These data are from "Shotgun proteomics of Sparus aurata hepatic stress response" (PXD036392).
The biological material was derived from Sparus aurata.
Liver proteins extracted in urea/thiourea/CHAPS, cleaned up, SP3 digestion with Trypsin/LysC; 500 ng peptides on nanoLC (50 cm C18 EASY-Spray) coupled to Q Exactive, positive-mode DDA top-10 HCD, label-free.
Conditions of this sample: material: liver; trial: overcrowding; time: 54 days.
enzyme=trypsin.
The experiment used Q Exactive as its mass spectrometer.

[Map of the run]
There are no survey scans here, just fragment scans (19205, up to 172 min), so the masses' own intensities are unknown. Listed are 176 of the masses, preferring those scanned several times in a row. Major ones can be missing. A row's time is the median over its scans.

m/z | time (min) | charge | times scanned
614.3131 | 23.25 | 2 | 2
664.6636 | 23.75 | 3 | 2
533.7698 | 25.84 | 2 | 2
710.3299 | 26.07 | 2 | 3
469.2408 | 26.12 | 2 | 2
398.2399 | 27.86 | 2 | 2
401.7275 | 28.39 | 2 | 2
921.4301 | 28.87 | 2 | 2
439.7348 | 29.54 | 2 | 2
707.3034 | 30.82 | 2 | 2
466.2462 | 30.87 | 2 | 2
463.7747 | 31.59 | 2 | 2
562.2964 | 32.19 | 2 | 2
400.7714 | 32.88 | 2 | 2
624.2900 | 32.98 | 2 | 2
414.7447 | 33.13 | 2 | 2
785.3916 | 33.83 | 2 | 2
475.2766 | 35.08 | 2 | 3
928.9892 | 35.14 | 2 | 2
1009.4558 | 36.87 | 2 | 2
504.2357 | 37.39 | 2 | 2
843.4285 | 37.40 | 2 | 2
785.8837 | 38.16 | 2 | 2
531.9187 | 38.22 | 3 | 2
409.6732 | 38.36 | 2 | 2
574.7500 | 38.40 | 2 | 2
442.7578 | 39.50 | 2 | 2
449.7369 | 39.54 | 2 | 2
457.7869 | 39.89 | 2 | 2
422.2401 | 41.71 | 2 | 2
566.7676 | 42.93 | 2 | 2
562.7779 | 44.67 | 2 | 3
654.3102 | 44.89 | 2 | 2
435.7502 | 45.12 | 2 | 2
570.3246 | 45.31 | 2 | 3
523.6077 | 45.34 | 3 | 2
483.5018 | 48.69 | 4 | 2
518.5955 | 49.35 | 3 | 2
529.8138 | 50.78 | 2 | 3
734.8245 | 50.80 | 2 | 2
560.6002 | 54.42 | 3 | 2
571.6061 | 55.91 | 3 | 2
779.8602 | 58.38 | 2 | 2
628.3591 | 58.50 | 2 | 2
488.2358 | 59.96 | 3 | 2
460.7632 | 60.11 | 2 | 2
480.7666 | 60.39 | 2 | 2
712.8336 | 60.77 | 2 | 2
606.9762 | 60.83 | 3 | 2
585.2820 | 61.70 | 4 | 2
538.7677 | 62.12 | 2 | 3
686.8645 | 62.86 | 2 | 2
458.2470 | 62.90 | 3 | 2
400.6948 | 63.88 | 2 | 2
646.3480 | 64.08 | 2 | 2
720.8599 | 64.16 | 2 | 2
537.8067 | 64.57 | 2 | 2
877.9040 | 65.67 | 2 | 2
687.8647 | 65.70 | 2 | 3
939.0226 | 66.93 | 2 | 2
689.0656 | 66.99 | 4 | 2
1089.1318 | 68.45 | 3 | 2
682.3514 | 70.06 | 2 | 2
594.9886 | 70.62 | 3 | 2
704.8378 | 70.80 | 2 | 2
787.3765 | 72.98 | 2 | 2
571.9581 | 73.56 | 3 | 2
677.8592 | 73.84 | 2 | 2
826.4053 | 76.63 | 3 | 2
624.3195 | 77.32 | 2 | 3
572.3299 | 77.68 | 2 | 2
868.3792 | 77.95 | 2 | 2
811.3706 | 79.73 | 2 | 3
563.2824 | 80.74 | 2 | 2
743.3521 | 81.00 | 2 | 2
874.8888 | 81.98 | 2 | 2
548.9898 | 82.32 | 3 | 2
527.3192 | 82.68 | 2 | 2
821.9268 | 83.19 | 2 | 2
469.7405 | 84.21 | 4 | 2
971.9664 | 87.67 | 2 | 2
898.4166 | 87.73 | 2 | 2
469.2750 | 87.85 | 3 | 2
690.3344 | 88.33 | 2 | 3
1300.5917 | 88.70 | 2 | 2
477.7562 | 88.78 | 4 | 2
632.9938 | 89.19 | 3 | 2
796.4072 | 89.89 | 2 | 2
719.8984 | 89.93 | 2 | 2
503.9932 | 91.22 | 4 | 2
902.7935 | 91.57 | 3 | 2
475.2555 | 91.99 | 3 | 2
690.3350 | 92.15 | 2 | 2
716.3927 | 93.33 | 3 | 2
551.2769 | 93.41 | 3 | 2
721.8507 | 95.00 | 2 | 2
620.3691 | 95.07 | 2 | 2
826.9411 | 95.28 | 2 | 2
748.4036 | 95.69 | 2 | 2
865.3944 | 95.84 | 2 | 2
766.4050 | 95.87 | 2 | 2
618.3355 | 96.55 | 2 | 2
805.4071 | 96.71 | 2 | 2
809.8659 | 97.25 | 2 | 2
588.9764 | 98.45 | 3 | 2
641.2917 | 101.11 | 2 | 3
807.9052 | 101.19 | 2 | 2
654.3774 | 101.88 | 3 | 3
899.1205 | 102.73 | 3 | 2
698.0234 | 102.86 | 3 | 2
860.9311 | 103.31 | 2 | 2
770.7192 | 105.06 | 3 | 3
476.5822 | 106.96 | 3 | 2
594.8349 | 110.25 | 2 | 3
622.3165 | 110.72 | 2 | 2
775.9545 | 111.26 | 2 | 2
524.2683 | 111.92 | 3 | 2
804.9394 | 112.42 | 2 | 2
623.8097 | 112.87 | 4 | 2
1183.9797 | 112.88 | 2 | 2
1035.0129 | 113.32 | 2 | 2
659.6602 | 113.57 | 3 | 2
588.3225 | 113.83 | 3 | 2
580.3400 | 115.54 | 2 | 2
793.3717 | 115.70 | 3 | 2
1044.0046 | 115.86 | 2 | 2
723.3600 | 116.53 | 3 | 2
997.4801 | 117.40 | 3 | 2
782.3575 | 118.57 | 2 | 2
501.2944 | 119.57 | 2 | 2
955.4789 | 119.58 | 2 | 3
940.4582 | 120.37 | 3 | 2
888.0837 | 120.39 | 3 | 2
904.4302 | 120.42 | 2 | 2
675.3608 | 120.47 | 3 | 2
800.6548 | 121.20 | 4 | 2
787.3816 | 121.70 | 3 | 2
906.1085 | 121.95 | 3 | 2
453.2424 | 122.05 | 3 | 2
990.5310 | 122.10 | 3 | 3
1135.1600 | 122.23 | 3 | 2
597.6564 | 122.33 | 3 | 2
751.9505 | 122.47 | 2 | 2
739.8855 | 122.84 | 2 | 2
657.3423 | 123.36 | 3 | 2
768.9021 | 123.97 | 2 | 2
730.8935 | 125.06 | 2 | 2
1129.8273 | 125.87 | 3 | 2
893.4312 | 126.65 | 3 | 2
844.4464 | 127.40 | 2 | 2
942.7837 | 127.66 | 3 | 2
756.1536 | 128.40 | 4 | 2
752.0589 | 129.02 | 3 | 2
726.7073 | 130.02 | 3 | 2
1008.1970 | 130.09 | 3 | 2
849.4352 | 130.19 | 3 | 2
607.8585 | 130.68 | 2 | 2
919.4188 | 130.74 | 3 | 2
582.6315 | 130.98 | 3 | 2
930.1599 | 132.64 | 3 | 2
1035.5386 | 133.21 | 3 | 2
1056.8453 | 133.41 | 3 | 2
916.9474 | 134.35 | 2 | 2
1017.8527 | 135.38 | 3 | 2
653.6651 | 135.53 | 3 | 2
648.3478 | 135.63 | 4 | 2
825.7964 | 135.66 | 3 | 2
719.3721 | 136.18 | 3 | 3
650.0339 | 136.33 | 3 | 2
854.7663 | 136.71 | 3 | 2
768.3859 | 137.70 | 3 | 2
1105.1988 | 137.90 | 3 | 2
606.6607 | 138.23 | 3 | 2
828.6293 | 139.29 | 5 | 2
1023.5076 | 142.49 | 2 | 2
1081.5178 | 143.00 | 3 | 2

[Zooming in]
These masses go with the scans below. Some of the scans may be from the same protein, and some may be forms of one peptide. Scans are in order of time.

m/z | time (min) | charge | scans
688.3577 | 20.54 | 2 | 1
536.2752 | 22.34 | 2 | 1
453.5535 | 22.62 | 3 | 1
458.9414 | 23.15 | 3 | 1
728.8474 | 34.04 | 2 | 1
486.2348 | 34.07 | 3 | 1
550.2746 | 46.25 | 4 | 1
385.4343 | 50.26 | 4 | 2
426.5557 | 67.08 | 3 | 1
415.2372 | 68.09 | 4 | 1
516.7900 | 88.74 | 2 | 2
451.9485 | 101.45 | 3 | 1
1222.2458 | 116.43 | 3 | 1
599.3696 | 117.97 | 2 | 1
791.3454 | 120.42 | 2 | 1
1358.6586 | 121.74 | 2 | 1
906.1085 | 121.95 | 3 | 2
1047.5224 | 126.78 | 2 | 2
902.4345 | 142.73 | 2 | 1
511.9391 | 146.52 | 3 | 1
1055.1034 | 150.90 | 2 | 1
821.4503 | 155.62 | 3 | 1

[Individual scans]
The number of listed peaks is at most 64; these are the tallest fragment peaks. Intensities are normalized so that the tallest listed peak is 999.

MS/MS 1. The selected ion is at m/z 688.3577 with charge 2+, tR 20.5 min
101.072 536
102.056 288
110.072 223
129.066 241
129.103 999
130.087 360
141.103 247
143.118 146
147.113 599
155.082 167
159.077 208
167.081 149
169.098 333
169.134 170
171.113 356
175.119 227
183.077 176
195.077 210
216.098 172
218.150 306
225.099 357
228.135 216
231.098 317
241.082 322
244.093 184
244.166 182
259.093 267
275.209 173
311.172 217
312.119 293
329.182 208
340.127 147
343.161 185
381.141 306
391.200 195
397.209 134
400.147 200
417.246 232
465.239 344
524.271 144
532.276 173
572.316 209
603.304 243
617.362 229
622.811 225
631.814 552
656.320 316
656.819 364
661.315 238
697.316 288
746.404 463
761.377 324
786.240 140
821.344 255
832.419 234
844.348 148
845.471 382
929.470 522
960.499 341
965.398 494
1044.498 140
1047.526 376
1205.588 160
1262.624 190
Best match: IGGTSDVEVNEKK, very high, 99%
Identified fragments:
101.072 536 unassigned
102.056 288 imm E
110.072 223 unassigned
129.066 241 unassigned
129.103 999 y_1-H2O
130.087 360 y_1-NH3
141.103 247 unassigned
143.118 146 a_2
147.113 599 y_1
155.082 167 unassigned
159.077 208 unassigned
167.081 149 unassigned
169.098 333 unassigned
169.134 170 unassigned
171.113 356 b_2
175.119 227 unassigned
183.077 176 unassigned
195.077 210 unassigned
216.098 172 int. GGT
218.150 306 unassigned
225.099 357 unassigned
228.135 216 b_3
231.098 317 unassigned
241.082 322 unassigned
244.093 184 unassigned
244.166 182 unassigned
259.093 267 unassigned
275.209 173 y_2
311.172 217 b_4-H2O
312.119 293 unassigned
329.182 208 b_4
340.127 147 unassigned
343.161 185 int. EVN
381.141 306 unassigned
391.200 195 unassigned
397.209 134 unassigned
400.147 200 unassigned
417.246 232 unassigned
465.239 344 unassigned
524.271 144 y_9^2
532.276 173 unassigned
572.316 209 unassigned
603.304 243 y_11^2
617.362 229 y_5
622.811 225 y_12-H2O^2
631.814 552 y_12^2
656.320 316 unassigned
656.819 364 unassigned
661.315 238 unassigned
697.316 288 unassigned
746.404 463 y_6
761.377 324 unassigned
786.240 140 unassigned
821.344 255 unassigned
832.419 234 unassigned
844.348 148 unassigned
845.471 382 y_7
929.470 522 unassigned
960.499 341 y_8
965.398 494 unassigned
1044.498 140 unassigned
1047.526 376 y_9
1205.588 160 unassigned
1262.624 190 y_12

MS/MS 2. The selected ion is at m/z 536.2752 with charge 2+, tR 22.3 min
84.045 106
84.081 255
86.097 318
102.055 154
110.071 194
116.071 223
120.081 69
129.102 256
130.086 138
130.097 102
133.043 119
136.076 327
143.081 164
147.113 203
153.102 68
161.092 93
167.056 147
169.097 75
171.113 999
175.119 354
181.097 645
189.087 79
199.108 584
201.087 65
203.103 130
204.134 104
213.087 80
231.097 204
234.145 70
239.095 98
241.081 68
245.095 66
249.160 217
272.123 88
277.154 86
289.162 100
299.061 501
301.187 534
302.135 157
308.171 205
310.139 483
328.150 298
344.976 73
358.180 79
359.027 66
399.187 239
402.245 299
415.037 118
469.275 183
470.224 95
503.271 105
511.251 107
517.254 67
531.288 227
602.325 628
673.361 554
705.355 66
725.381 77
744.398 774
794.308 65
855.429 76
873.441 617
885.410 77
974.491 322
Best match: PTEAAAEINR, very high, 99%
Identified fragments:
84.045 106 imm E-H2O
84.081 255 unassigned
86.097 318 imm L/I
102.055 154 imm E
110.071 194 unassigned
116.071 223 unassigned
120.081 69 unassigned
129.102 256 unassigned
130.086 138 unassigned
130.097 102 unassigned
133.043 119 unassigned
136.076 327 unassigned
143.081 164 int. AA
147.113 203 unassigned
153.102 68 unassigned
161.092 93 unassigned
167.056 147 unassigned
169.097 75 unassigned
171.113 999 a_2
175.119 354 y_1
181.097 645 b_2-H2O
189.087 79 unassigned
199.108 584 b_2
201.087 65 int. EA
203.103 130 int. TE-CO
204.134 104 unassigned
213.087 80 int. TE-H2O
231.097 204 int. TE
234.145 70 unassigned
239.095 98 unassigned
241.081 68 unassigned
245.095 66 unassigned
249.160 217 unassigned
272.123 88 int. EAA
277.154 86 unassigned
289.162 100 y_2
299.061 501 unassigned
301.187 534 unassigned
302.135 157 int. TEA
308.171 205 unassigned
310.139 483 b_3-H2O
328.150 298 b_3
344.976 73 unassigned
358.180 79 unassigned
359.027 66 unassigned
399.187 239 b_4
402.245 299 y_3
415.037 118 unassigned
469.275 183 unassigned
470.224 95 b_5
503.271 105 unassigned
511.251 107 unassigned
517.254 67 unassigned
531.288 227 y_4
602.325 628 y_5
673.361 554 y_6
705.355 66 unassigned
725.381 77 unassigned
744.398 774 y_7
794.308 65 unassigned
855.429 76 y_8-H2O
873.441 617 y_8
885.410 77 unassigned
974.491 322 y_9

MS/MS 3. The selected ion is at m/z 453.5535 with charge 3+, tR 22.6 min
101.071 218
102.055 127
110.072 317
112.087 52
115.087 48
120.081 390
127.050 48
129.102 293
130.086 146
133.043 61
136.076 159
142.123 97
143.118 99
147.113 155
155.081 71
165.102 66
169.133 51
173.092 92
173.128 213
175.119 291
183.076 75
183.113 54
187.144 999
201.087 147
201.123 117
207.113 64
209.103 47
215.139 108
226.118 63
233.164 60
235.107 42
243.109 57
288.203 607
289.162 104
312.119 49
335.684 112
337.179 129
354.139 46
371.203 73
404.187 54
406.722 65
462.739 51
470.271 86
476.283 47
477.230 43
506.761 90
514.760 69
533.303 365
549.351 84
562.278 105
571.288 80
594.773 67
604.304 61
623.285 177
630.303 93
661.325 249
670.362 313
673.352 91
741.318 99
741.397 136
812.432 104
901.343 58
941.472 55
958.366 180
Best match: LGC(cam)GPEGERDIR, high, 90%
Identified fragments:
101.071 218 unassigned
102.055 127 imm E
110.072 317 unassigned
112.087 52 imm R-NH3
115.087 48 unassigned
120.081 390 unassigned
127.050 48 unassigned
129.102 293 unassigned
130.086 146 unassigned
133.043 61 imm C(cam)
136.076 159 unassigned
142.123 97 unassigned
143.118 99 a_2
147.113 155 unassigned
155.081 71 unassigned
165.102 66 unassigned
169.133 51 unassigned
173.092 92 unassigned
173.128 213 unassigned
175.119 291 y_1
183.076 75 unassigned
183.113 54 unassigned
187.144 999 unassigned
201.087 147 unassigned
201.123 117 unassigned
207.113 64 unassigned
209.103 47 unassigned
215.139 108 unassigned
226.118 63 unassigned
233.164 60 unassigned
235.107 42 unassigned
243.109 57 unassigned
288.203 607 y_2
289.162 104 unassigned
312.119 49 unassigned
335.684 112 y_5-H2O^2
337.179 129 unassigned
354.139 46 unassigned
371.203 73 unassigned
404.187 54 unassigned
406.722 65 unassigned
462.739 51 unassigned
470.271 86 unassigned
476.283 47 unassigned
477.230 43 unassigned
506.761 90 unassigned
514.760 69 y_9^2
533.303 365 unassigned
549.351 84 unassigned
562.278 105 unassigned
571.288 80 unassigned
594.773 67 y_10^2
604.304 61 unassigned
623.285 177 y_11^2
630.303 93 unassigned
661.325 249 unassigned
670.362 313 y_5-H2O
673.352 91 unassigned
741.318 99 unassigned
741.397 136 unassigned
812.432 104 unassigned
901.343 58 unassigned
941.472 55 unassigned
958.366 180 unassigned
Further peaks fit a co-eluting peptide: TIEAEAAHGTVTR [z=3] - b_2 (215.139); y_4 (476.283); y_5 (533.303); y_7 (741.397); y_8 (812.432); y_9 (941.472)

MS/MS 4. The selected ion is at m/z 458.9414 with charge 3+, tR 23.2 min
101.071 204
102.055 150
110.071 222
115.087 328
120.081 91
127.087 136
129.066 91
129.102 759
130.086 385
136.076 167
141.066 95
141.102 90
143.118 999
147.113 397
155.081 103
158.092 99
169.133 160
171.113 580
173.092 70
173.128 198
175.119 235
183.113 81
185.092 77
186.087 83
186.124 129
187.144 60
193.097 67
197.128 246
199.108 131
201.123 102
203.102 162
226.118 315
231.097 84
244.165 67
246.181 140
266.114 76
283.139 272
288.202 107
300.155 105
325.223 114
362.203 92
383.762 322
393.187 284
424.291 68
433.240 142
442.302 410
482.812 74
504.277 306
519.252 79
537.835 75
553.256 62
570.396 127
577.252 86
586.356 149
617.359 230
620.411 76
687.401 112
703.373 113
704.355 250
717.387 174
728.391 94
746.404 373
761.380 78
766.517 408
Best match: QGPQPTPVKPVVK, very high, 99%
Identified fragments:
101.071 204 a_1
102.055 150 unassigned
110.071 222 unassigned
115.087 328 unassigned
120.081 91 unassigned
127.087 136 unassigned
129.066 91 unassigned
129.102 759 y_1-H2O
130.086 385 y_1-NH3
136.076 167 unassigned
141.066 95 unassigned
141.102 90 unassigned
143.118 999 unassigned
147.113 397 y_1
155.081 103 unassigned
158.092 99 a_2
169.133 160 unassigned
171.113 580 unassigned
173.092 70 unassigned
173.128 198 y_3^2
175.119 235 unassigned
183.113 81 unassigned
185.092 77 unassigned
186.087 83 b_2
186.124 129 unassigned
187.144 60 unassigned
193.097 67 unassigned
197.128 246 unassigned
199.108 131 unassigned
201.123 102 unassigned
203.102 162 unassigned
226.118 315 unassigned
231.097 84 unassigned
244.165 67 unassigned
246.181 140 y_2
266.114 76 b_3-NH3
283.139 272 b_3
288.202 107 unassigned
300.155 105 unassigned
325.223 114 int. PVK
362.203 92 unassigned
383.762 322 y_7^2
393.187 284 b_4-H2O
424.291 68 y_4-H2O
433.240 142 unassigned
442.302 410 y_4
482.812 74 y_9^2
504.277 306 unassigned
519.252 79 unassigned
537.835 75 y_10-H2O^2
553.256 62 unassigned
570.396 127 y_5
577.252 86 unassigned
586.356 149 unassigned
617.359 230 unassigned
620.411 76 int. PVKPVV
687.401 112 unassigned
703.373 113 unassigned
704.355 250 unassigned
717.387 174 unassigned
728.391 94 unassigned
746.404 373 unassigned
761.380 78 unassigned
766.517 408 y_7
Further peaks fit a co-eluting peptide: AVELAANTK [z=2] - b_2 (171.113); b_3 (300.155); y_3 (362.203); y_4 (433.240); y_5 (504.277); y_6 (617.359); y_7 (746.404)

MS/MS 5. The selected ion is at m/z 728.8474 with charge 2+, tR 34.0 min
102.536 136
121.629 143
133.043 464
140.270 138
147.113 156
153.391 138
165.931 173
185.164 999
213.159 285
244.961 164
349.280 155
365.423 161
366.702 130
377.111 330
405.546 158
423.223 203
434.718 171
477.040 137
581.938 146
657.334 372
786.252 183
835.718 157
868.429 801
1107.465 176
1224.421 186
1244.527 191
Best match: VIC(cam)TDPNPHFEK, high, 90%
Identified fragments:
102.536 136 unassigned
121.629 143 unassigned
133.043 464 imm C(cam)
140.270 138 unassigned
147.113 156 y_1
153.391 138 unassigned
165.931 173 unassigned
185.164 999 a_2
213.159 285 b_2
244.961 164 unassigned
349.280 155 unassigned
365.423 161 unassigned
366.702 130 unassigned
377.111 330 int. C(cam)TD
405.546 158 unassigned
423.223 203 y_3
434.718 171 y_7^2
477.040 137 unassigned
581.938 146 unassigned
657.334 372 y_5
786.252 183 unassigned
835.718 157 unassigned
868.429 801 y_7
1107.465 176 unassigned
1224.421 186 unassigned
1244.527 191 y_10

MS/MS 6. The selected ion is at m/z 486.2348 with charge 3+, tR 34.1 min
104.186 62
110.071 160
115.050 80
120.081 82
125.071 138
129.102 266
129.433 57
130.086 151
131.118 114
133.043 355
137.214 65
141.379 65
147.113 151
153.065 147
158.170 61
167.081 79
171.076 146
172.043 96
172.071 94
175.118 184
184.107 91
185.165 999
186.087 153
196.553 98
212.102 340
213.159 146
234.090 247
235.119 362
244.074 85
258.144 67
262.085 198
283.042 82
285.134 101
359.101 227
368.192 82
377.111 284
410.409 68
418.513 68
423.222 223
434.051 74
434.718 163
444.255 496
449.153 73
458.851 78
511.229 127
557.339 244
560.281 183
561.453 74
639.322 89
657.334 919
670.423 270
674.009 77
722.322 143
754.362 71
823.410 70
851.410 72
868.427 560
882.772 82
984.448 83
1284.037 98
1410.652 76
Same neutral mass as scan 5, at another charge and at about the same time. Shared peaks include that scan's b_2, y_1, y_3, y_5, y_7 and y_7^2.
Best match: VIC(cam)TDPNPHFEK, very high, 99%
Identified fragments:
104.186 62 unassigned
110.071 160 imm H
115.050 80 unassigned
120.081 82 imm F
125.071 138 unassigned
129.102 266 y_1-H2O
129.433 57 unassigned
130.086 151 y_1-NH3
131.118 114 unassigned
133.043 355 imm C(cam)
137.214 65 unassigned
141.379 65 unassigned
147.113 151 y_1
153.065 147 unassigned
158.170 61 unassigned
167.081 79 unassigned
171.076 146 unassigned
172.043 96 unassigned
172.071 94 unassigned
175.118 184 unassigned
184.107 91 unassigned
185.165 999 a_2
186.087 153 unassigned
196.553 98 unassigned
212.102 340 unassigned
213.159 146 b_2
234.090 247 unassigned
235.119 362 unassigned
244.074 85 unassigned
258.144 67 y_2-H2O
262.085 198 unassigned
283.042 82 unassigned
285.134 101 unassigned
359.101 227 int. C(cam)TD-H2O
368.192 82 unassigned
377.111 284 int. C(cam)TD
410.409 68 unassigned
418.513 68 unassigned
423.222 223 y_3
434.051 74 unassigned
434.718 163 y_7^2
444.255 496 unassigned
449.153 73 unassigned
458.851 78 unassigned
511.229 127 int. PHFE
557.339 244 unassigned
560.281 183 y_4
561.453 74 unassigned
639.322 89 y_5-H2O
657.334 919 y_5
670.423 270 unassigned
674.009 77 unassigned
722.322 143 int. PNPHFE
754.362 71 unassigned
823.410 70 unassigned
851.410 72 y_7-NH3
868.427 560 y_7
882.772 82 unassigned
984.448 83 unassigned
1284.037 98 unassigned
1410.652 76 unassigned
Further peaks fit a co-eluting peptide: GGGQIIPTAR [z=2] - b_2 (115.050); b_3 (172.071); y_1 (175.118); y_4 (444.255); y_5 (557.339); y_6 (670.423)

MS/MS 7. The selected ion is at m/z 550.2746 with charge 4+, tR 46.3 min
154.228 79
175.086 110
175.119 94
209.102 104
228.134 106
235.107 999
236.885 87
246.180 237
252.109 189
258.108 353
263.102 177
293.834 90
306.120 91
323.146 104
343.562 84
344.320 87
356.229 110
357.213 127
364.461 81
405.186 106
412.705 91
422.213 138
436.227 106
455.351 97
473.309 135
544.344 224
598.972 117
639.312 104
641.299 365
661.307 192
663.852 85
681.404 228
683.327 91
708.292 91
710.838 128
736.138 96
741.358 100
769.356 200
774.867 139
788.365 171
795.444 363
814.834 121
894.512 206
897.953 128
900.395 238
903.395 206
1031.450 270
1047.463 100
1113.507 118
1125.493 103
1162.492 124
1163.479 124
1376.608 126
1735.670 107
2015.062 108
Best match: AADFSGRPQDQMVNHAVQVK, high, 90%
Identified fragments:
154.228 79 unassigned
175.086 110 unassigned
175.119 94 unassigned
209.102 104 unassigned
228.134 106 unassigned
235.107 999 unassigned
236.885 87 unassigned
246.180 237 y_2
252.109 189 unassigned
258.108 353 b_3
263.102 177 unassigned
293.834 90 unassigned
306.120 91 unassigned
323.146 104 int. NHA
343.562 84 unassigned
344.320 87 unassigned
356.229 110 y_3-H2O
357.213 127 y_3-NH3
364.461 81 unassigned
405.186 106 unassigned
412.705 91 unassigned
422.213 138 int. VNHA
436.227 106 int. HAVQ
455.351 97 unassigned
473.309 135 y_4
544.344 224 y_5
598.972 117 unassigned
639.312 104 unassigned
641.299 365 unassigned
661.307 192 unassigned
663.852 85 unassigned
681.404 228 y_6
683.327 91 unassigned
708.292 91 unassigned
710.838 128 unassigned
736.138 96 unassigned
741.358 100 unassigned
769.356 200 unassigned
774.867 139 unassigned
788.365 171 unassigned
795.444 363 y_7
814.834 121 unassigned
894.512 206 y_8
897.953 128 unassigned
900.395 238 unassigned
903.395 206 unassigned
1031.450 270 unassigned
1047.463 100 unassigned
1113.507 118 unassigned
1125.493 103 unassigned
1162.492 124 unassigned
1163.479 124 unassigned
1376.608 126 unassigned
1735.670 107 unassigned
2015.062 108 unassigned

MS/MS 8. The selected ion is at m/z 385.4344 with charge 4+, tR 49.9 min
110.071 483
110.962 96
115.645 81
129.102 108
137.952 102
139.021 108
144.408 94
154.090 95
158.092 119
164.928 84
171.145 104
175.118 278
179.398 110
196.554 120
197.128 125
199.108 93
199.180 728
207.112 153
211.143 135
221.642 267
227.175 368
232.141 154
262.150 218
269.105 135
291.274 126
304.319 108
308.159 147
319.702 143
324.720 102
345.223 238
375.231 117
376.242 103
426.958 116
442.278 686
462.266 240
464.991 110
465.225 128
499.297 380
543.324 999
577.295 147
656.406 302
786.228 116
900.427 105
Best match: EQIMHWHDSLSR, very high, 99%
Identified fragments:
110.071 483 imm H
110.962 96 unassigned
115.645 81 unassigned
129.102 108 unassigned
137.952 102 unassigned
139.021 108 unassigned
144.408 94 unassigned
154.090 95 unassigned
158.092 119 y_1-NH3
164.928 84 unassigned
171.145 104 unassigned
175.118 278 y_1
179.398 110 unassigned
196.554 120 unassigned
197.128 125 unassigned
199.108 93 unassigned
199.180 728 unassigned
207.112 153 unassigned
211.143 135 unassigned
221.642 267 unassigned
227.175 368 unassigned
232.141 154 unassigned
262.150 218 y_2
269.105 135 unassigned
291.274 126 unassigned
304.319 108 unassigned
308.159 147 unassigned
319.702 143 unassigned
324.720 102 unassigned
345.223 238 unassigned
375.231 117 y_3
376.242 103 unassigned
426.958 116 unassigned
442.278 686 unassigned
462.266 240 y_4
464.991 110 unassigned
465.225 128 unassigned
499.297 380 unassigned
543.324 999 unassigned
577.295 147 y_5
656.406 302 unassigned
786.228 116 unassigned
900.427 105 y_7

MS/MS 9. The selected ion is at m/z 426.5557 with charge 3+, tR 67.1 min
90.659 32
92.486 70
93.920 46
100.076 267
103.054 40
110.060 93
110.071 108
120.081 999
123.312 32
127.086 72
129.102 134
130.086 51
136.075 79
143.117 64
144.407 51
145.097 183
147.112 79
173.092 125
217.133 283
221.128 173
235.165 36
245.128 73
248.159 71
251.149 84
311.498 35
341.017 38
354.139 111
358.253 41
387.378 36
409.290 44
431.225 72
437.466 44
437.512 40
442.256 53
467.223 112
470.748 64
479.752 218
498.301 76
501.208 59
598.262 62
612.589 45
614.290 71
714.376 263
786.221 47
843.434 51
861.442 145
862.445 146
Best match: ATFPFSEHLTK, very high, 99%
Identified fragments:
90.659 32 unassigned
92.486 70 unassigned
93.920 46 unassigned
100.076 267 unassigned
103.054 40 unassigned
110.060 93 unassigned
110.071 108 imm H
120.081 999 imm F
123.312 32 unassigned
127.086 72 unassigned
129.102 134 y_1-H2O
130.086 51 y_1-NH3
136.075 79 unassigned
143.117 64 unassigned
144.407 51 unassigned
145.097 183 a_2
147.112 79 y_1
173.092 125 b_2
217.133 283 int. FP-CO
221.128 173 unassigned
235.165 36 unassigned
245.128 73 int. FP
248.159 71 y_2
251.149 84 int. HL
311.498 35 unassigned
341.017 38 unassigned
354.139 111 int. SEH
358.253 41 unassigned
387.378 36 unassigned
409.290 44 unassigned
431.225 72 y_7^2
437.466 44 unassigned
437.512 40 unassigned
442.256 53 unassigned
467.223 112 int. SEHL
470.748 64 y_8-H2O^2
479.752 218 y_8^2
498.301 76 y_4
501.208 59 int. FSEH
598.262 62 int. PFSEH
612.589 45 unassigned
614.290 71 unassigned
714.376 263 y_6
786.221 47 unassigned
843.434 51 y_7-H2O
861.442 145 y_7
862.445 146 y_7 isotope

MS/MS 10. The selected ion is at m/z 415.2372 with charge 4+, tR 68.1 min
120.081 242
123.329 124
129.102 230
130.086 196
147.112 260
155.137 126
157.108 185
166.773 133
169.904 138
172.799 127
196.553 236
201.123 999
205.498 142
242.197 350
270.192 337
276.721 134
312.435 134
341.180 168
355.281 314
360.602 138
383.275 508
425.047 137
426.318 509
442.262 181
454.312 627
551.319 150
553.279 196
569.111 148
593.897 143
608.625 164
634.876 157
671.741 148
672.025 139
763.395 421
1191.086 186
Best match: RIIAVDINPDKFEK, very high, 99%
Identified fragments:
120.081 242 imm F
123.329 124 unassigned
129.102 230 y_1-H2O
130.086 196 y_1-NH3
147.112 260 y_1
155.137 126 unassigned
157.108 185 unassigned
166.773 133 unassigned
169.904 138 unassigned
172.799 127 unassigned
196.553 236 unassigned
201.123 999 unassigned
205.498 142 unassigned
242.197 350 a_2
270.192 337 b_2
276.721 134 unassigned
312.435 134 unassigned
341.180 168 int. PDK
355.281 314 a_3
360.602 138 unassigned
383.275 508 b_3
425.047 137 unassigned
426.318 509 a_4
442.262 181 unassigned
454.312 627 b_4
551.319 150 y_4
553.279 196 y_9^2
569.111 148 unassigned
593.897 143 unassigned
608.625 164 unassigned
634.876 157 unassigned
671.741 148 unassigned
672.025 139 unassigned
763.395 421 y_6
1191.086 186 unassigned

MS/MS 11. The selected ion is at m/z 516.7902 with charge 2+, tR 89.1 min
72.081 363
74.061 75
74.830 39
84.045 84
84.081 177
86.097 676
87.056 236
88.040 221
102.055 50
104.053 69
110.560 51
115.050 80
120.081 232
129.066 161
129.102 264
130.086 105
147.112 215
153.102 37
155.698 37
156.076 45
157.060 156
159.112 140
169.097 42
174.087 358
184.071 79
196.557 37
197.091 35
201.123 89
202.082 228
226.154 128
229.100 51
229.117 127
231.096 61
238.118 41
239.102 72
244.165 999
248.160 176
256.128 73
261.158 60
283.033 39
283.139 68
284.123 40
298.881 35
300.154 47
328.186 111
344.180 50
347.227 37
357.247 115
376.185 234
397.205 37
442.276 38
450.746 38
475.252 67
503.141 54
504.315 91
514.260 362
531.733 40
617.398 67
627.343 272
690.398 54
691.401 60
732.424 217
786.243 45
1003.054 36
Best match: NSVDLFLPK, very high, 99%
Identified fragments:
72.081 363 imm V
74.061 75 unassigned
74.830 39 unassigned
84.045 84 unassigned
84.081 177 imm K-NH3
86.097 676 imm L/I
87.056 236 a_1
88.040 221 imm D
102.055 50 unassigned
104.053 69 unassigned
110.560 51 unassigned
115.050 80 unassigned
120.081 232 imm F
129.066 161 unassigned
129.102 264 y_1-H2O
130.086 105 y_1-NH3
147.112 215 y_1
153.102 37 unassigned
155.698 37 unassigned
156.076 45 unassigned
157.060 156 unassigned
159.112 140 unassigned
169.097 42 unassigned
174.087 358 a_2
184.071 79 b_2-H2O
196.557 37 unassigned
197.091 35 unassigned
201.123 89 int. DL-CO
202.082 228 b_2
226.154 128 y_2-H2O
229.100 51 unassigned
229.117 127 int. DL
231.096 61 unassigned
238.118 41 unassigned
239.102 72 unassigned
244.165 999 y_2
248.160 176 unassigned
256.128 73 unassigned
261.158 60 int. LF
283.033 39 unassigned
283.139 68 b_3-H2O
284.123 40 b_3-NH3
298.881 35 unassigned
300.154 47 unassigned
328.186 111 int. VDL
344.180 50 unassigned
347.227 37 unassigned
357.247 115 y_3
376.185 234 int. DLF
397.205 37 unassigned
442.276 38 unassigned
450.746 38 unassigned
475.252 67 int. VDLF
503.141 54 unassigned
504.315 91 y_4
514.260 362 unassigned
531.733 40 unassigned
617.398 67 y_5
627.343 272 unassigned
690.398 54 unassigned
691.401 60 unassigned
732.424 217 y_6
786.243 45 unassigned
1003.054 36 unassigned

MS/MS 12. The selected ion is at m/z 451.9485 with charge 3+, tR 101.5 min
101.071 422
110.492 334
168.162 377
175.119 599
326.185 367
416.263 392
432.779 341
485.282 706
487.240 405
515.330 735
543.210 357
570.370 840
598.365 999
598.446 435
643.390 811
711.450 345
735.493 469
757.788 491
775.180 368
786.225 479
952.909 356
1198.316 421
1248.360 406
Best match: RGLASLLQVQLR, very high, 99%
Identified fragments:
101.071 422 imm Q
110.492 334 unassigned
168.162 377 unassigned
175.119 599 y_1
326.185 367 unassigned
416.263 392 y_3
432.779 341 unassigned
485.282 706 b_5
487.240 405 unassigned
515.330 735 y_4
543.210 357 unassigned
570.370 840 a_6
598.365 999 b_6
598.446 435 unassigned
643.390 811 y_5
711.450 345 b_7
735.493 469 unassigned
757.788 491 unassigned
775.180 368 unassigned
786.225 479 unassigned
952.909 356 unassigned
1198.316 421 unassigned
1248.360 406 unassigned

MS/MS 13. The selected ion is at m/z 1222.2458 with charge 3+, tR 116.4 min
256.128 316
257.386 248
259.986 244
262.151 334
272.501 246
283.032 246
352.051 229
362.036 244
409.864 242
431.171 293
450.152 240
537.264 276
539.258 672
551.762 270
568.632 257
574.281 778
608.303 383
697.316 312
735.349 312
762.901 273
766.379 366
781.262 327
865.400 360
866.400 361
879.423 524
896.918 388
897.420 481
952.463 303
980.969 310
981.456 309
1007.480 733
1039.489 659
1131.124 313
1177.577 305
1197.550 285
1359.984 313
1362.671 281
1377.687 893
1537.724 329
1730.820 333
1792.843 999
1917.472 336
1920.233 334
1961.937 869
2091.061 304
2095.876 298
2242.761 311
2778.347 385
Best match: AAPAPAEAAEQPAVTEEAPAPASC(cam)PLQSWNLNYSR, high, 90%
Identified fragments:
256.128 316 int. PAS
257.386 248 unassigned
259.986 244 unassigned
262.151 334 y_2
272.501 246 unassigned
283.032 246 unassigned
352.051 229 unassigned
362.036 244 unassigned
409.864 242 unassigned
431.171 293 unassigned
450.152 240 unassigned
537.264 276 int. PAPAEA
539.258 672 y_4
551.762 270 unassigned
568.632 257 unassigned
574.281 778 unassigned
608.303 383 b_7
697.316 312 unassigned
735.349 312 unassigned
762.901 273 unassigned
766.379 366 y_6
781.262 327 unassigned
865.400 360 unassigned
866.400 361 unassigned
879.423 524 b_10
896.918 388 y_15^2
897.420 481 y_15^2 isotope
952.463 303 y_7
980.969 310 y_17^2
981.456 309 unassigned
1007.480 733 b_11
1039.489 659 y_8
1131.124 313 unassigned
1177.577 305 unassigned
1197.550 285 unassigned
1359.984 313 unassigned
1362.671 281 unassigned
1377.687 893 y_11
1537.724 329 y_12
1730.820 333 unassigned
1792.843 999 y_15
1917.472 336 unassigned
1920.233 334 unassigned
1961.937 869 unassigned
2091.061 304 unassigned
2095.876 298 unassigned
2242.761 311 unassigned
2778.347 385 unassigned

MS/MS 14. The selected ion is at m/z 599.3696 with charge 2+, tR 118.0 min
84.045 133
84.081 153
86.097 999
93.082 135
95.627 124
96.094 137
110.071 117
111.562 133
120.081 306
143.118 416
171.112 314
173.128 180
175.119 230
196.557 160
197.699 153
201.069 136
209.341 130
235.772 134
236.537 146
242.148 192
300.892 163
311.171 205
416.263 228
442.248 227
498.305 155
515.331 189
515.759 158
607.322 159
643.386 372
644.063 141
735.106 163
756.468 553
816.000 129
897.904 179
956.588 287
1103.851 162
Relative to scan 12, this peptide measures about 156.10 Da lighter. Recurring here: scan 12's y_1, y_3, y_4 and y_5.
Best match: GLASLLQVQLR, very high, 99%
Identified fragments:
84.045 133 imm Q-NH3
84.081 153 unassigned
86.097 999 imm L/I
93.082 135 unassigned
95.627 124 unassigned
96.094 137 unassigned
110.071 117 unassigned
111.562 133 unassigned
120.081 306 unassigned
143.118 416 a_2
171.112 314 b_2
173.128 180 unassigned
175.119 230 y_1
196.557 160 unassigned
197.699 153 unassigned
201.069 136 unassigned
209.341 130 unassigned
235.772 134 unassigned
236.537 146 unassigned
242.148 192 b_3
300.892 163 unassigned
311.171 205 b_4-H2O
416.263 228 y_3
442.248 227 unassigned
498.305 155 y_4-NH3
515.331 189 y_4
515.759 158 unassigned
607.322 159 unassigned
643.386 372 y_5
644.063 141 unassigned
735.106 163 unassigned
756.468 553 y_6
816.000 129 unassigned
897.904 179 unassigned
956.588 287 y_8
1103.851 162 unassigned

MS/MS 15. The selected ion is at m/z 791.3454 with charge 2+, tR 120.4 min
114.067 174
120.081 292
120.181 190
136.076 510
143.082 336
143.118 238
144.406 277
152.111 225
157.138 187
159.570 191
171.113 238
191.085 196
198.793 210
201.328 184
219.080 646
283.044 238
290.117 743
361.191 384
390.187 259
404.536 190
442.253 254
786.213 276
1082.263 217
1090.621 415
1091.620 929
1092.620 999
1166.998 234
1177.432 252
Best match: MSDDPMNNRDMKK, low, 60%
Identified fragments:
114.067 174 unassigned
120.081 292 unassigned
120.181 190 unassigned
136.076 510 unassigned
143.082 336 unassigned
143.118 238 unassigned
144.406 277 unassigned
152.111 225 unassigned
157.138 187 unassigned
159.570 191 unassigned
171.113 238 unassigned
191.085 196 a_2
198.793 210 unassigned
201.328 184 unassigned
219.080 646 b_2
283.044 238 unassigned
290.117 743 unassigned
361.191 384 unassigned
390.187 259 unassigned
404.536 190 unassigned
442.253 254 unassigned
786.213 276 unassigned
1082.263 217 unassigned
1090.621 415 unassigned
1091.620 929 unassigned
1092.620 999 unassigned
1166.998 234 unassigned
1177.432 252 unassigned

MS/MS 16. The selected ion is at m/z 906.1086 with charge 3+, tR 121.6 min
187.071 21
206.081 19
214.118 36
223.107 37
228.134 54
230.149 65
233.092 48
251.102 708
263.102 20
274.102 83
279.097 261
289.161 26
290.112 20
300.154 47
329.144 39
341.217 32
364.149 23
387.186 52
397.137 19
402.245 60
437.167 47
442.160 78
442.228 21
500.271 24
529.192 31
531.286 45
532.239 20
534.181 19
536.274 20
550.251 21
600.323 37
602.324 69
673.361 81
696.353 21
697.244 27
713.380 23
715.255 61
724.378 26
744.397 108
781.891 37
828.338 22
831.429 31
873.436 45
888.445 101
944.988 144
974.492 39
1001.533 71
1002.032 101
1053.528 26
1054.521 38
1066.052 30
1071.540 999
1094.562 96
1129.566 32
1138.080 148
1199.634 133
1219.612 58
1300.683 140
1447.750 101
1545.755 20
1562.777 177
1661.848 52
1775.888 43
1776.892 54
Relative to scan 2, this peptide measures about 1644.77 Da heavier. Recurring here: that scan's y_2, y_3, y_4, y_5, y_6, y_7, y_8 and y_9.
Best match: DYYSGEILNVDFTKPTEAAAEINR, very high, 99%
Identified fragments:
187.071 21 int. GE
206.081 19 unassigned
214.118 36 int. NV
223.107 37 unassigned
228.134 54 int. LN
230.149 65 int. TK
233.092 48 unassigned
251.102 708 a_2
263.102 20 int. DF
274.102 83 int. SGE
279.097 261 b_2
289.161 26 y_2
290.112 20 unassigned
300.154 47 int. GEI
329.144 39 int. NVD
341.217 32 int. ILN
364.149 23 int. DFT
387.186 52 int. SGEI
397.137 19 unassigned
402.245 60 y_3
437.167 47 int. YSGE
442.160 78 b_3
442.228 21 int. LNVD
500.271 24 unassigned
529.192 31 b_4
531.286 45 y_4
532.239 20 unassigned
534.181 19 unassigned
536.274 20 y_10^2
550.251 21 unassigned
600.323 37 y_11^2
602.324 69 y_5
673.361 81 y_6
696.353 21 unassigned
697.244 27 b_6-H2O
713.380 23 unassigned
715.255 61 b_6
724.378 26 y_13^2
744.397 108 y_7
781.891 37 y_14^2
828.338 22 b_7
831.429 31 y_15^2
873.436 45 y_8
888.445 101 y_16^2
944.988 144 y_17^2
974.492 39 y_9
1001.533 71 y_18^2
1002.032 101 y_18^2 isotope
1053.528 26 y_10-H2O
1054.521 38 y_10-NH3
1066.052 30 y_19^2
1071.540 999 y_10
1094.562 96 y_20^2
1129.566 32 y_21-NH3^2
1138.080 148 y_21^2
1199.634 133 y_11
1219.612 58 y_22^2
1300.683 140 y_12
1447.750 101 y_13
1545.755 20 y_14-NH3
1562.777 177 y_14
1661.848 52 y_15
1775.888 43 y_16
1776.892 54 y_16 isotope

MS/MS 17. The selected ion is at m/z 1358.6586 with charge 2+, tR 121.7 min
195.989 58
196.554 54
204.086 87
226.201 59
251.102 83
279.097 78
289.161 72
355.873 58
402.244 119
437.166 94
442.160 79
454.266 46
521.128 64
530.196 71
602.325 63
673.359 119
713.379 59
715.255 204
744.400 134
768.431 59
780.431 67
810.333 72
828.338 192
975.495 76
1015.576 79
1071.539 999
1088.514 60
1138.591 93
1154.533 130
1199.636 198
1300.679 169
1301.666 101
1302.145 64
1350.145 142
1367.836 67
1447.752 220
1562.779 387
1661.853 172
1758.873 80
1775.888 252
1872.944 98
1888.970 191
Same neutral mass as scan 16, in a different charge state and at about the same time. Shared peaks include scan 16's y_7, y_10, y_11, y_12, y_13, y_14, y_15 and y_16.
Best match: DYYSGEILNVDFTKPTEAAAEINR, very high, 99%
Identified fragments:
195.989 58 unassigned
196.554 54 unassigned
204.086 87 unassigned
226.201 59 unassigned
251.102 83 a_2
279.097 78 b_2
289.161 72 y_2
355.873 58 unassigned
402.244 119 y_3
437.166 94 int. YSGE
442.160 79 b_3
454.266 46 unassigned
521.128 64 unassigned
530.196 71 unassigned
602.325 63 y_5
673.359 119 y_6
713.379 59 unassigned
715.255 204 b_6
744.400 134 y_7
768.431 59 unassigned
780.431 67 unassigned
810.333 72 b_7-H2O
828.338 192 b_7
975.495 76 unassigned
1015.576 79 unassigned
1071.539 999 y_10
1088.514 60 unassigned
1138.591 93 unassigned
1154.533 130 b_10
1199.636 198 y_11
1300.679 169 y_12
1301.666 101 unassigned
1302.145 64 unassigned
1350.145 142 parent-NH3^2
1367.836 67 unassigned
1447.752 220 y_13
1562.779 387 y_14
1661.853 172 y_15
1758.873 80 y_16-NH3
1775.888 252 y_16
1872.944 98 unassigned
1888.970 191 y_17

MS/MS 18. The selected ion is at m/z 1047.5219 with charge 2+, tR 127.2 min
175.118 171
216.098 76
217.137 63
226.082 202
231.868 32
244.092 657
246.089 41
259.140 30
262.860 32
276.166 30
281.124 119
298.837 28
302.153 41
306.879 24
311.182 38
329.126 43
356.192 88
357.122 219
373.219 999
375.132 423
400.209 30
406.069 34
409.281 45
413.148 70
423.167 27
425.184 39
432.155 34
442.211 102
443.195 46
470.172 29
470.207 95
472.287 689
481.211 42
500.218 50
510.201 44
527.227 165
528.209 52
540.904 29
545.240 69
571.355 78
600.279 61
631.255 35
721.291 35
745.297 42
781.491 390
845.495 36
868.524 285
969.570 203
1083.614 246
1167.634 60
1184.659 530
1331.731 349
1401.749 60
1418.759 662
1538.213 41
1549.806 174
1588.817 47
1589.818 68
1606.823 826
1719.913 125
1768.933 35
Best match: ENMIGMSFTNTSPLVVPTR, very high, 99%
Identified fragments:
175.118 171 y_1
216.098 76 a_2
217.137 63 unassigned
226.082 202 b_2-H2O
231.868 32 unassigned
244.092 657 b_2
246.089 41 int. NM
259.140 30 y_2-NH3
262.860 32 unassigned
276.166 30 y_2
281.124 119 unassigned
298.837 28 unassigned
302.153 41 int. MIG
306.879 24 unassigned
311.182 38 unassigned
329.126 43 unassigned
356.192 88 y_3-NH3
357.122 219 b_3-H2O
373.219 999 y_3
375.132 423 b_3
400.209 30 unassigned
406.069 34 unassigned
409.281 45 int. PLVV
413.148 70 unassigned
423.167 27 int. GMSF
425.184 39 unassigned
432.155 34 unassigned
442.211 102 unassigned
443.195 46 unassigned
470.172 29 unassigned
470.207 95 b_4-H2O
472.287 689 y_4
481.211 42 unassigned
500.218 50 unassigned
510.201 44 unassigned
527.227 165 b_5-H2O
528.209 52 b_5-NH3
540.904 29 unassigned
545.240 69 b_5
571.355 78 y_5
600.279 61 unassigned
631.255 35 unassigned
721.291 35 unassigned
745.297 42 b_7-H2O
781.491 390 y_7
845.495 36 unassigned
868.524 285 y_8
969.570 203 y_9
1083.614 246 y_10
1167.634 60 y_11-NH3
1184.659 530 y_11
1331.731 349 y_12
1401.749 60 unassigned
1418.759 662 y_13
1538.213 41 unassigned
1549.806 174 y_14
1588.817 47 y_15-H2O
1589.818 68 y_15-H2O isotope
1606.823 826 y_15
1719.913 125 y_16
1768.933 35 unassigned

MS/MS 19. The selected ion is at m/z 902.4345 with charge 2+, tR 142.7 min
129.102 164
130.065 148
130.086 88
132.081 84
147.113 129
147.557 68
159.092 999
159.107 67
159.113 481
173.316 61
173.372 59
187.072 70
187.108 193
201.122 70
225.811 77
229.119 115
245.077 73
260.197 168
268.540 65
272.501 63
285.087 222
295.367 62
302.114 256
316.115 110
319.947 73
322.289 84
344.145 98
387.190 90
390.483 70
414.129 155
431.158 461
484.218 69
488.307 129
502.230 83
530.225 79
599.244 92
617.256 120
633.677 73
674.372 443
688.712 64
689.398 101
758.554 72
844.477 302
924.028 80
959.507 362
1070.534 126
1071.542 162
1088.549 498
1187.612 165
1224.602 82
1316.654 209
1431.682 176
Best match: SVWDEVEDGIGEEVLK, very high, 99%
Identified fragments:
129.102 164 y_1-H2O
130.065 148 unassigned
130.086 88 y_1-NH3
132.081 84 unassigned
147.113 129 y_1
147.557 68 unassigned
159.092 999 imm W
159.107 67 unassigned
159.113 481 a_2
173.316 61 unassigned
173.372 59 unassigned
187.072 70 int. GE
187.108 193 b_2
201.122 70 int. EV-CO
225.811 77 unassigned
229.119 115 int. EV
245.077 73 int. DE
260.197 168 y_2
268.540 65 unassigned
272.501 63 unassigned
285.087 222 unassigned
295.367 62 unassigned
302.114 256 int. WD
316.115 110 int. GEE
319.947 73 unassigned
322.289 84 unassigned
344.145 98 int. DEV
387.190 90 unassigned
390.483 70 unassigned
414.129 155 unassigned
431.158 461 int. WDE
484.218 69 unassigned
488.307 129 y_4
502.230 83 unassigned
530.225 79 int. VWDE
599.244 92 b_5-H2O
617.256 120 b_5
633.677 73 unassigned
674.372 443 y_6
688.712 64 unassigned
689.398 101 unassigned
758.554 72 unassigned
844.477 302 y_8
924.028 80 unassigned
959.507 362 y_9
1070.534 126 y_10-H2O
1071.542 162 y_10-H2O isotope
1088.549 498 y_10
1187.612 165 y_11
1224.602 82 unassigned
1316.654 209 y_12
1431.682 176 y_13

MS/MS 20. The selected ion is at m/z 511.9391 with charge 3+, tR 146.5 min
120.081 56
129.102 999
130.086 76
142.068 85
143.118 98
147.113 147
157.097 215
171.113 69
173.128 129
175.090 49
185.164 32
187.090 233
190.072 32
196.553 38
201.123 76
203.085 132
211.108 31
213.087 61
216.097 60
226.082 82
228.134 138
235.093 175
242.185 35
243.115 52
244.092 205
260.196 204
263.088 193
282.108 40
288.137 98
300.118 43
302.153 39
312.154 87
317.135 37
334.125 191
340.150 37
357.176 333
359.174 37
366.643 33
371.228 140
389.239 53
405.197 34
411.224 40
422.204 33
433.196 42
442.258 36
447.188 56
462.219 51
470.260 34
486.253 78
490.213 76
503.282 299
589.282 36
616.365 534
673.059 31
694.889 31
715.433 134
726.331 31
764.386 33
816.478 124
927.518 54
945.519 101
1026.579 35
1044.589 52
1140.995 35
Best match: GVMMAVETVINELK, very high, 99%
Identified fragments:
120.081 56 unassigned
129.102 999 a_2
130.086 76 y_1-NH3
142.068 85 unassigned
143.118 98 int. AV-CO
147.113 147 y_1
157.097 215 b_2
171.113 69 int. AV
173.128 129 int. TV-CO
175.090 49 int. MA-CO
185.164 32 unassigned
187.090 233 unassigned
190.072 32 unassigned
196.553 38 unassigned
201.123 76 int. TV
203.085 132 int. MA
211.108 31 unassigned
213.087 61 unassigned
216.097 60 int. NE-CO
226.082 82 int. NE-H2O
228.134 138 int. IN
235.093 175 int. MM-CO
242.185 35 y_2-H2O
243.115 52 unassigned
244.092 205 int. NE
260.196 204 y_2
263.088 193 int. MM
282.108 40 unassigned
288.137 98 b_3
300.118 43 unassigned
302.153 39 int. MAV
312.154 87 unassigned
317.135 37 unassigned
334.125 191 int. MMA
340.150 37 unassigned
357.176 333 int. INE
359.174 37 unassigned
366.643 33 unassigned
371.228 140 y_3-H2O
389.239 53 y_3
405.197 34 unassigned
411.224 40 unassigned
422.204 33 unassigned
433.196 42 int. VMMA
442.258 36 unassigned
447.188 56 unassigned
462.219 51 a_5
470.260 34 int. INEL
486.253 78 y_4-NH3
490.213 76 b_5
503.282 299 y_4
589.282 36 b_6
616.365 534 y_5
673.059 31 unassigned
694.889 31 unassigned
715.433 134 y_6
726.331 31 unassigned
764.386 33 unassigned
816.478 124 y_7
927.518 54 y_8-H2O
945.519 101 y_8
1026.579 35 y_9-H2O
1044.589 52 y_9
1140.995 35 unassigned

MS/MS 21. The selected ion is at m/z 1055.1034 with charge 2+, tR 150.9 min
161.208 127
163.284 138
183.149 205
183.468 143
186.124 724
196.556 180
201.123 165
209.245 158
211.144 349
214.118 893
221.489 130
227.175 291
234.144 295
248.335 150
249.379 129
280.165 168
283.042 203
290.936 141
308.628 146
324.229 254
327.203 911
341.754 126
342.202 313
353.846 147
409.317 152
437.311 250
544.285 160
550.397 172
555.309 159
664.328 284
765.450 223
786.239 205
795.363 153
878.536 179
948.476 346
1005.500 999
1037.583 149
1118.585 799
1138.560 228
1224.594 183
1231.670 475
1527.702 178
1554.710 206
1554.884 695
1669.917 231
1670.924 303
Best match: NVLLDPLLLLGGGAVEMAVSK, very high, 99%
Identified fragments:
161.208 127 unassigned
163.284 138 unassigned
183.149 205 int. PL-CO
183.468 143 unassigned
186.124 724 a_2
196.556 180 unassigned
201.123 165 unassigned
209.245 158 unassigned
211.144 349 int. PL
214.118 893 b_2
221.489 130 unassigned
227.175 291 int. LL
234.144 295 y_2
248.335 150 unassigned
249.379 129 unassigned
280.165 168 unassigned
283.042 203 unassigned
290.936 141 unassigned
308.628 146 unassigned
324.229 254 int. PLL
327.203 911 b_3
341.754 126 unassigned
342.202 313 int. LLD
353.846 147 unassigned
409.317 152 unassigned
437.311 250 int. PLLL
544.285 160 unassigned
550.397 172 int. PLLLL
555.309 159 b_5
664.328 284 y_6
765.450 223 b_7
786.239 205 unassigned
795.363 153 unassigned
878.536 179 b_8
948.476 346 y_10
1005.500 999 y_11
1037.583 149 unassigned
1118.585 799 y_12
1138.560 228 unassigned
1224.594 183 unassigned
1231.670 475 y_13
1527.702 178 unassigned
1554.710 206 unassigned
1554.884 695 y_16
1669.917 231 y_17
1670.924 303 y_17 isotope

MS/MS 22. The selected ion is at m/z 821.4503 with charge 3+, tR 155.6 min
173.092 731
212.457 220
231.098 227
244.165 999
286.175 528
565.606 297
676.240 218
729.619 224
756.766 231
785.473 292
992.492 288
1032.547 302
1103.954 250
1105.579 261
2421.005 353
Best match: TALLDAAGVASLLSTAEAVVTEIPK with a sodium ion in place of a proton (+21.982 Da) (unlocalised), low, 40%
Identified fragments:
173.092 731 b_2
212.457 220 unassigned
231.098 227 int. TE
244.165 999 y_2
286.175 528 b_3
565.606 297 unassigned
676.240 218 unassigned
729.619 224 unassigned
756.766 231 unassigned
785.473 292 y_7
992.492 288 b_11
1032.547 302 y_21^2
1103.954 250 unassigned
1105.579 261 b_12
2421.005 353 unassigned

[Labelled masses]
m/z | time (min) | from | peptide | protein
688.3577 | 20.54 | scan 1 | IGGTSDVEVNEKK | HSPD1
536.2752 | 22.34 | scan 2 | PTEAAAEINR | SERPINA4
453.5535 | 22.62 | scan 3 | LGC(cam)GPEGERDIR | PRKCA
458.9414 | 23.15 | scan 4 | QGPQPTPVKPVVK | hcfc1a
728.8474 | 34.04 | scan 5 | VIC(cam)TDPNPHFEK | TMT1A
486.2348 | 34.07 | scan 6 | VIC(cam)TDPNPHFEK | TMT1A
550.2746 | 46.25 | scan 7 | AADFSGRPQDQMVNHAVQVK | Cytochrome P450, family 2, subfamily X, polypeptide 9 (A0A671VJ39)
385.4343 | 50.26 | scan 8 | EQIMHWHDSLSR | SERPINA4
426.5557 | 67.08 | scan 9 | ATFPFSEHLTK | MTTP
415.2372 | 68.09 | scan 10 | RIIAVDINPDKFEK | Alcohol dehydrogenase 1-like (A0A671WYC0)
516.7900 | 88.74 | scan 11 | NSVDLFLPK | SERPINA4
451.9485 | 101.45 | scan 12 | RGLASLLQVQLR | MTTP
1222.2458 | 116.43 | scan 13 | AAPAPAEAAEQPAVTEEAPAPASC(cam)PLQSWNLNYSR | a variant or close relative of rtn4a
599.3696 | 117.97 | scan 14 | GLASLLQVQLR | MTTP
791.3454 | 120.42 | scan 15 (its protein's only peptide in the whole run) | MSDDPMNNRDMKK (uncertain) | VAV2, if the peptide is right (rests on one peptide)
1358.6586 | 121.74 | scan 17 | DYYSGEILNVDFTKPTEAAAEINR | SERPINA4
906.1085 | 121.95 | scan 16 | DYYSGEILNVDFTKPTEAAAEINR | SERPINA4
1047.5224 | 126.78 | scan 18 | ENMIGMSFTNTSPLVVPTR | Uncharacterized oxidoreductase YjmC-like (A0A671UD72)
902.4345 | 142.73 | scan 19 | SVWDEVEDGIGEEVLK | PSMC3
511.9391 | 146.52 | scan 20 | GVMMAVETVINELK | HSPD1
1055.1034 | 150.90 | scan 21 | NVLLDPLLLLGGGAVEMAVSK | CCT3
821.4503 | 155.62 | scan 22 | TALLDAAGVASLLSTAEAVVTEIPK plus a sodium ion in place of a proton (+21.982 Da), site not determined (only a guess) | HSPD1, if the peptide is right

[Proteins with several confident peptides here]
- Scans 1 and 20: 2 peptides of 60 kDa heat shock protein, mitochondrial (HSPD1, A0A671YK64). These scans cover residues 143-156 and 406-418 of its 579 residues. Scan 22 may belong here too.
- Scans 2, 8, 11, 16 and 17: 4 peptides of Serpin peptidase inhibitor, clade A (alpha-1 antiproteinase, antitrypsin), member 1 (SERPINA4, A0A671VHN9). These scans cover residues 182-205 and 316-336 of its 440 residues.
- Scans 9, 12 and 14: 3 peptides of Microsomal triglyceride transfer protein (MTTP, A0A671WSY9). These scans cover residues 156-167 and 840-850 of its 893 residues.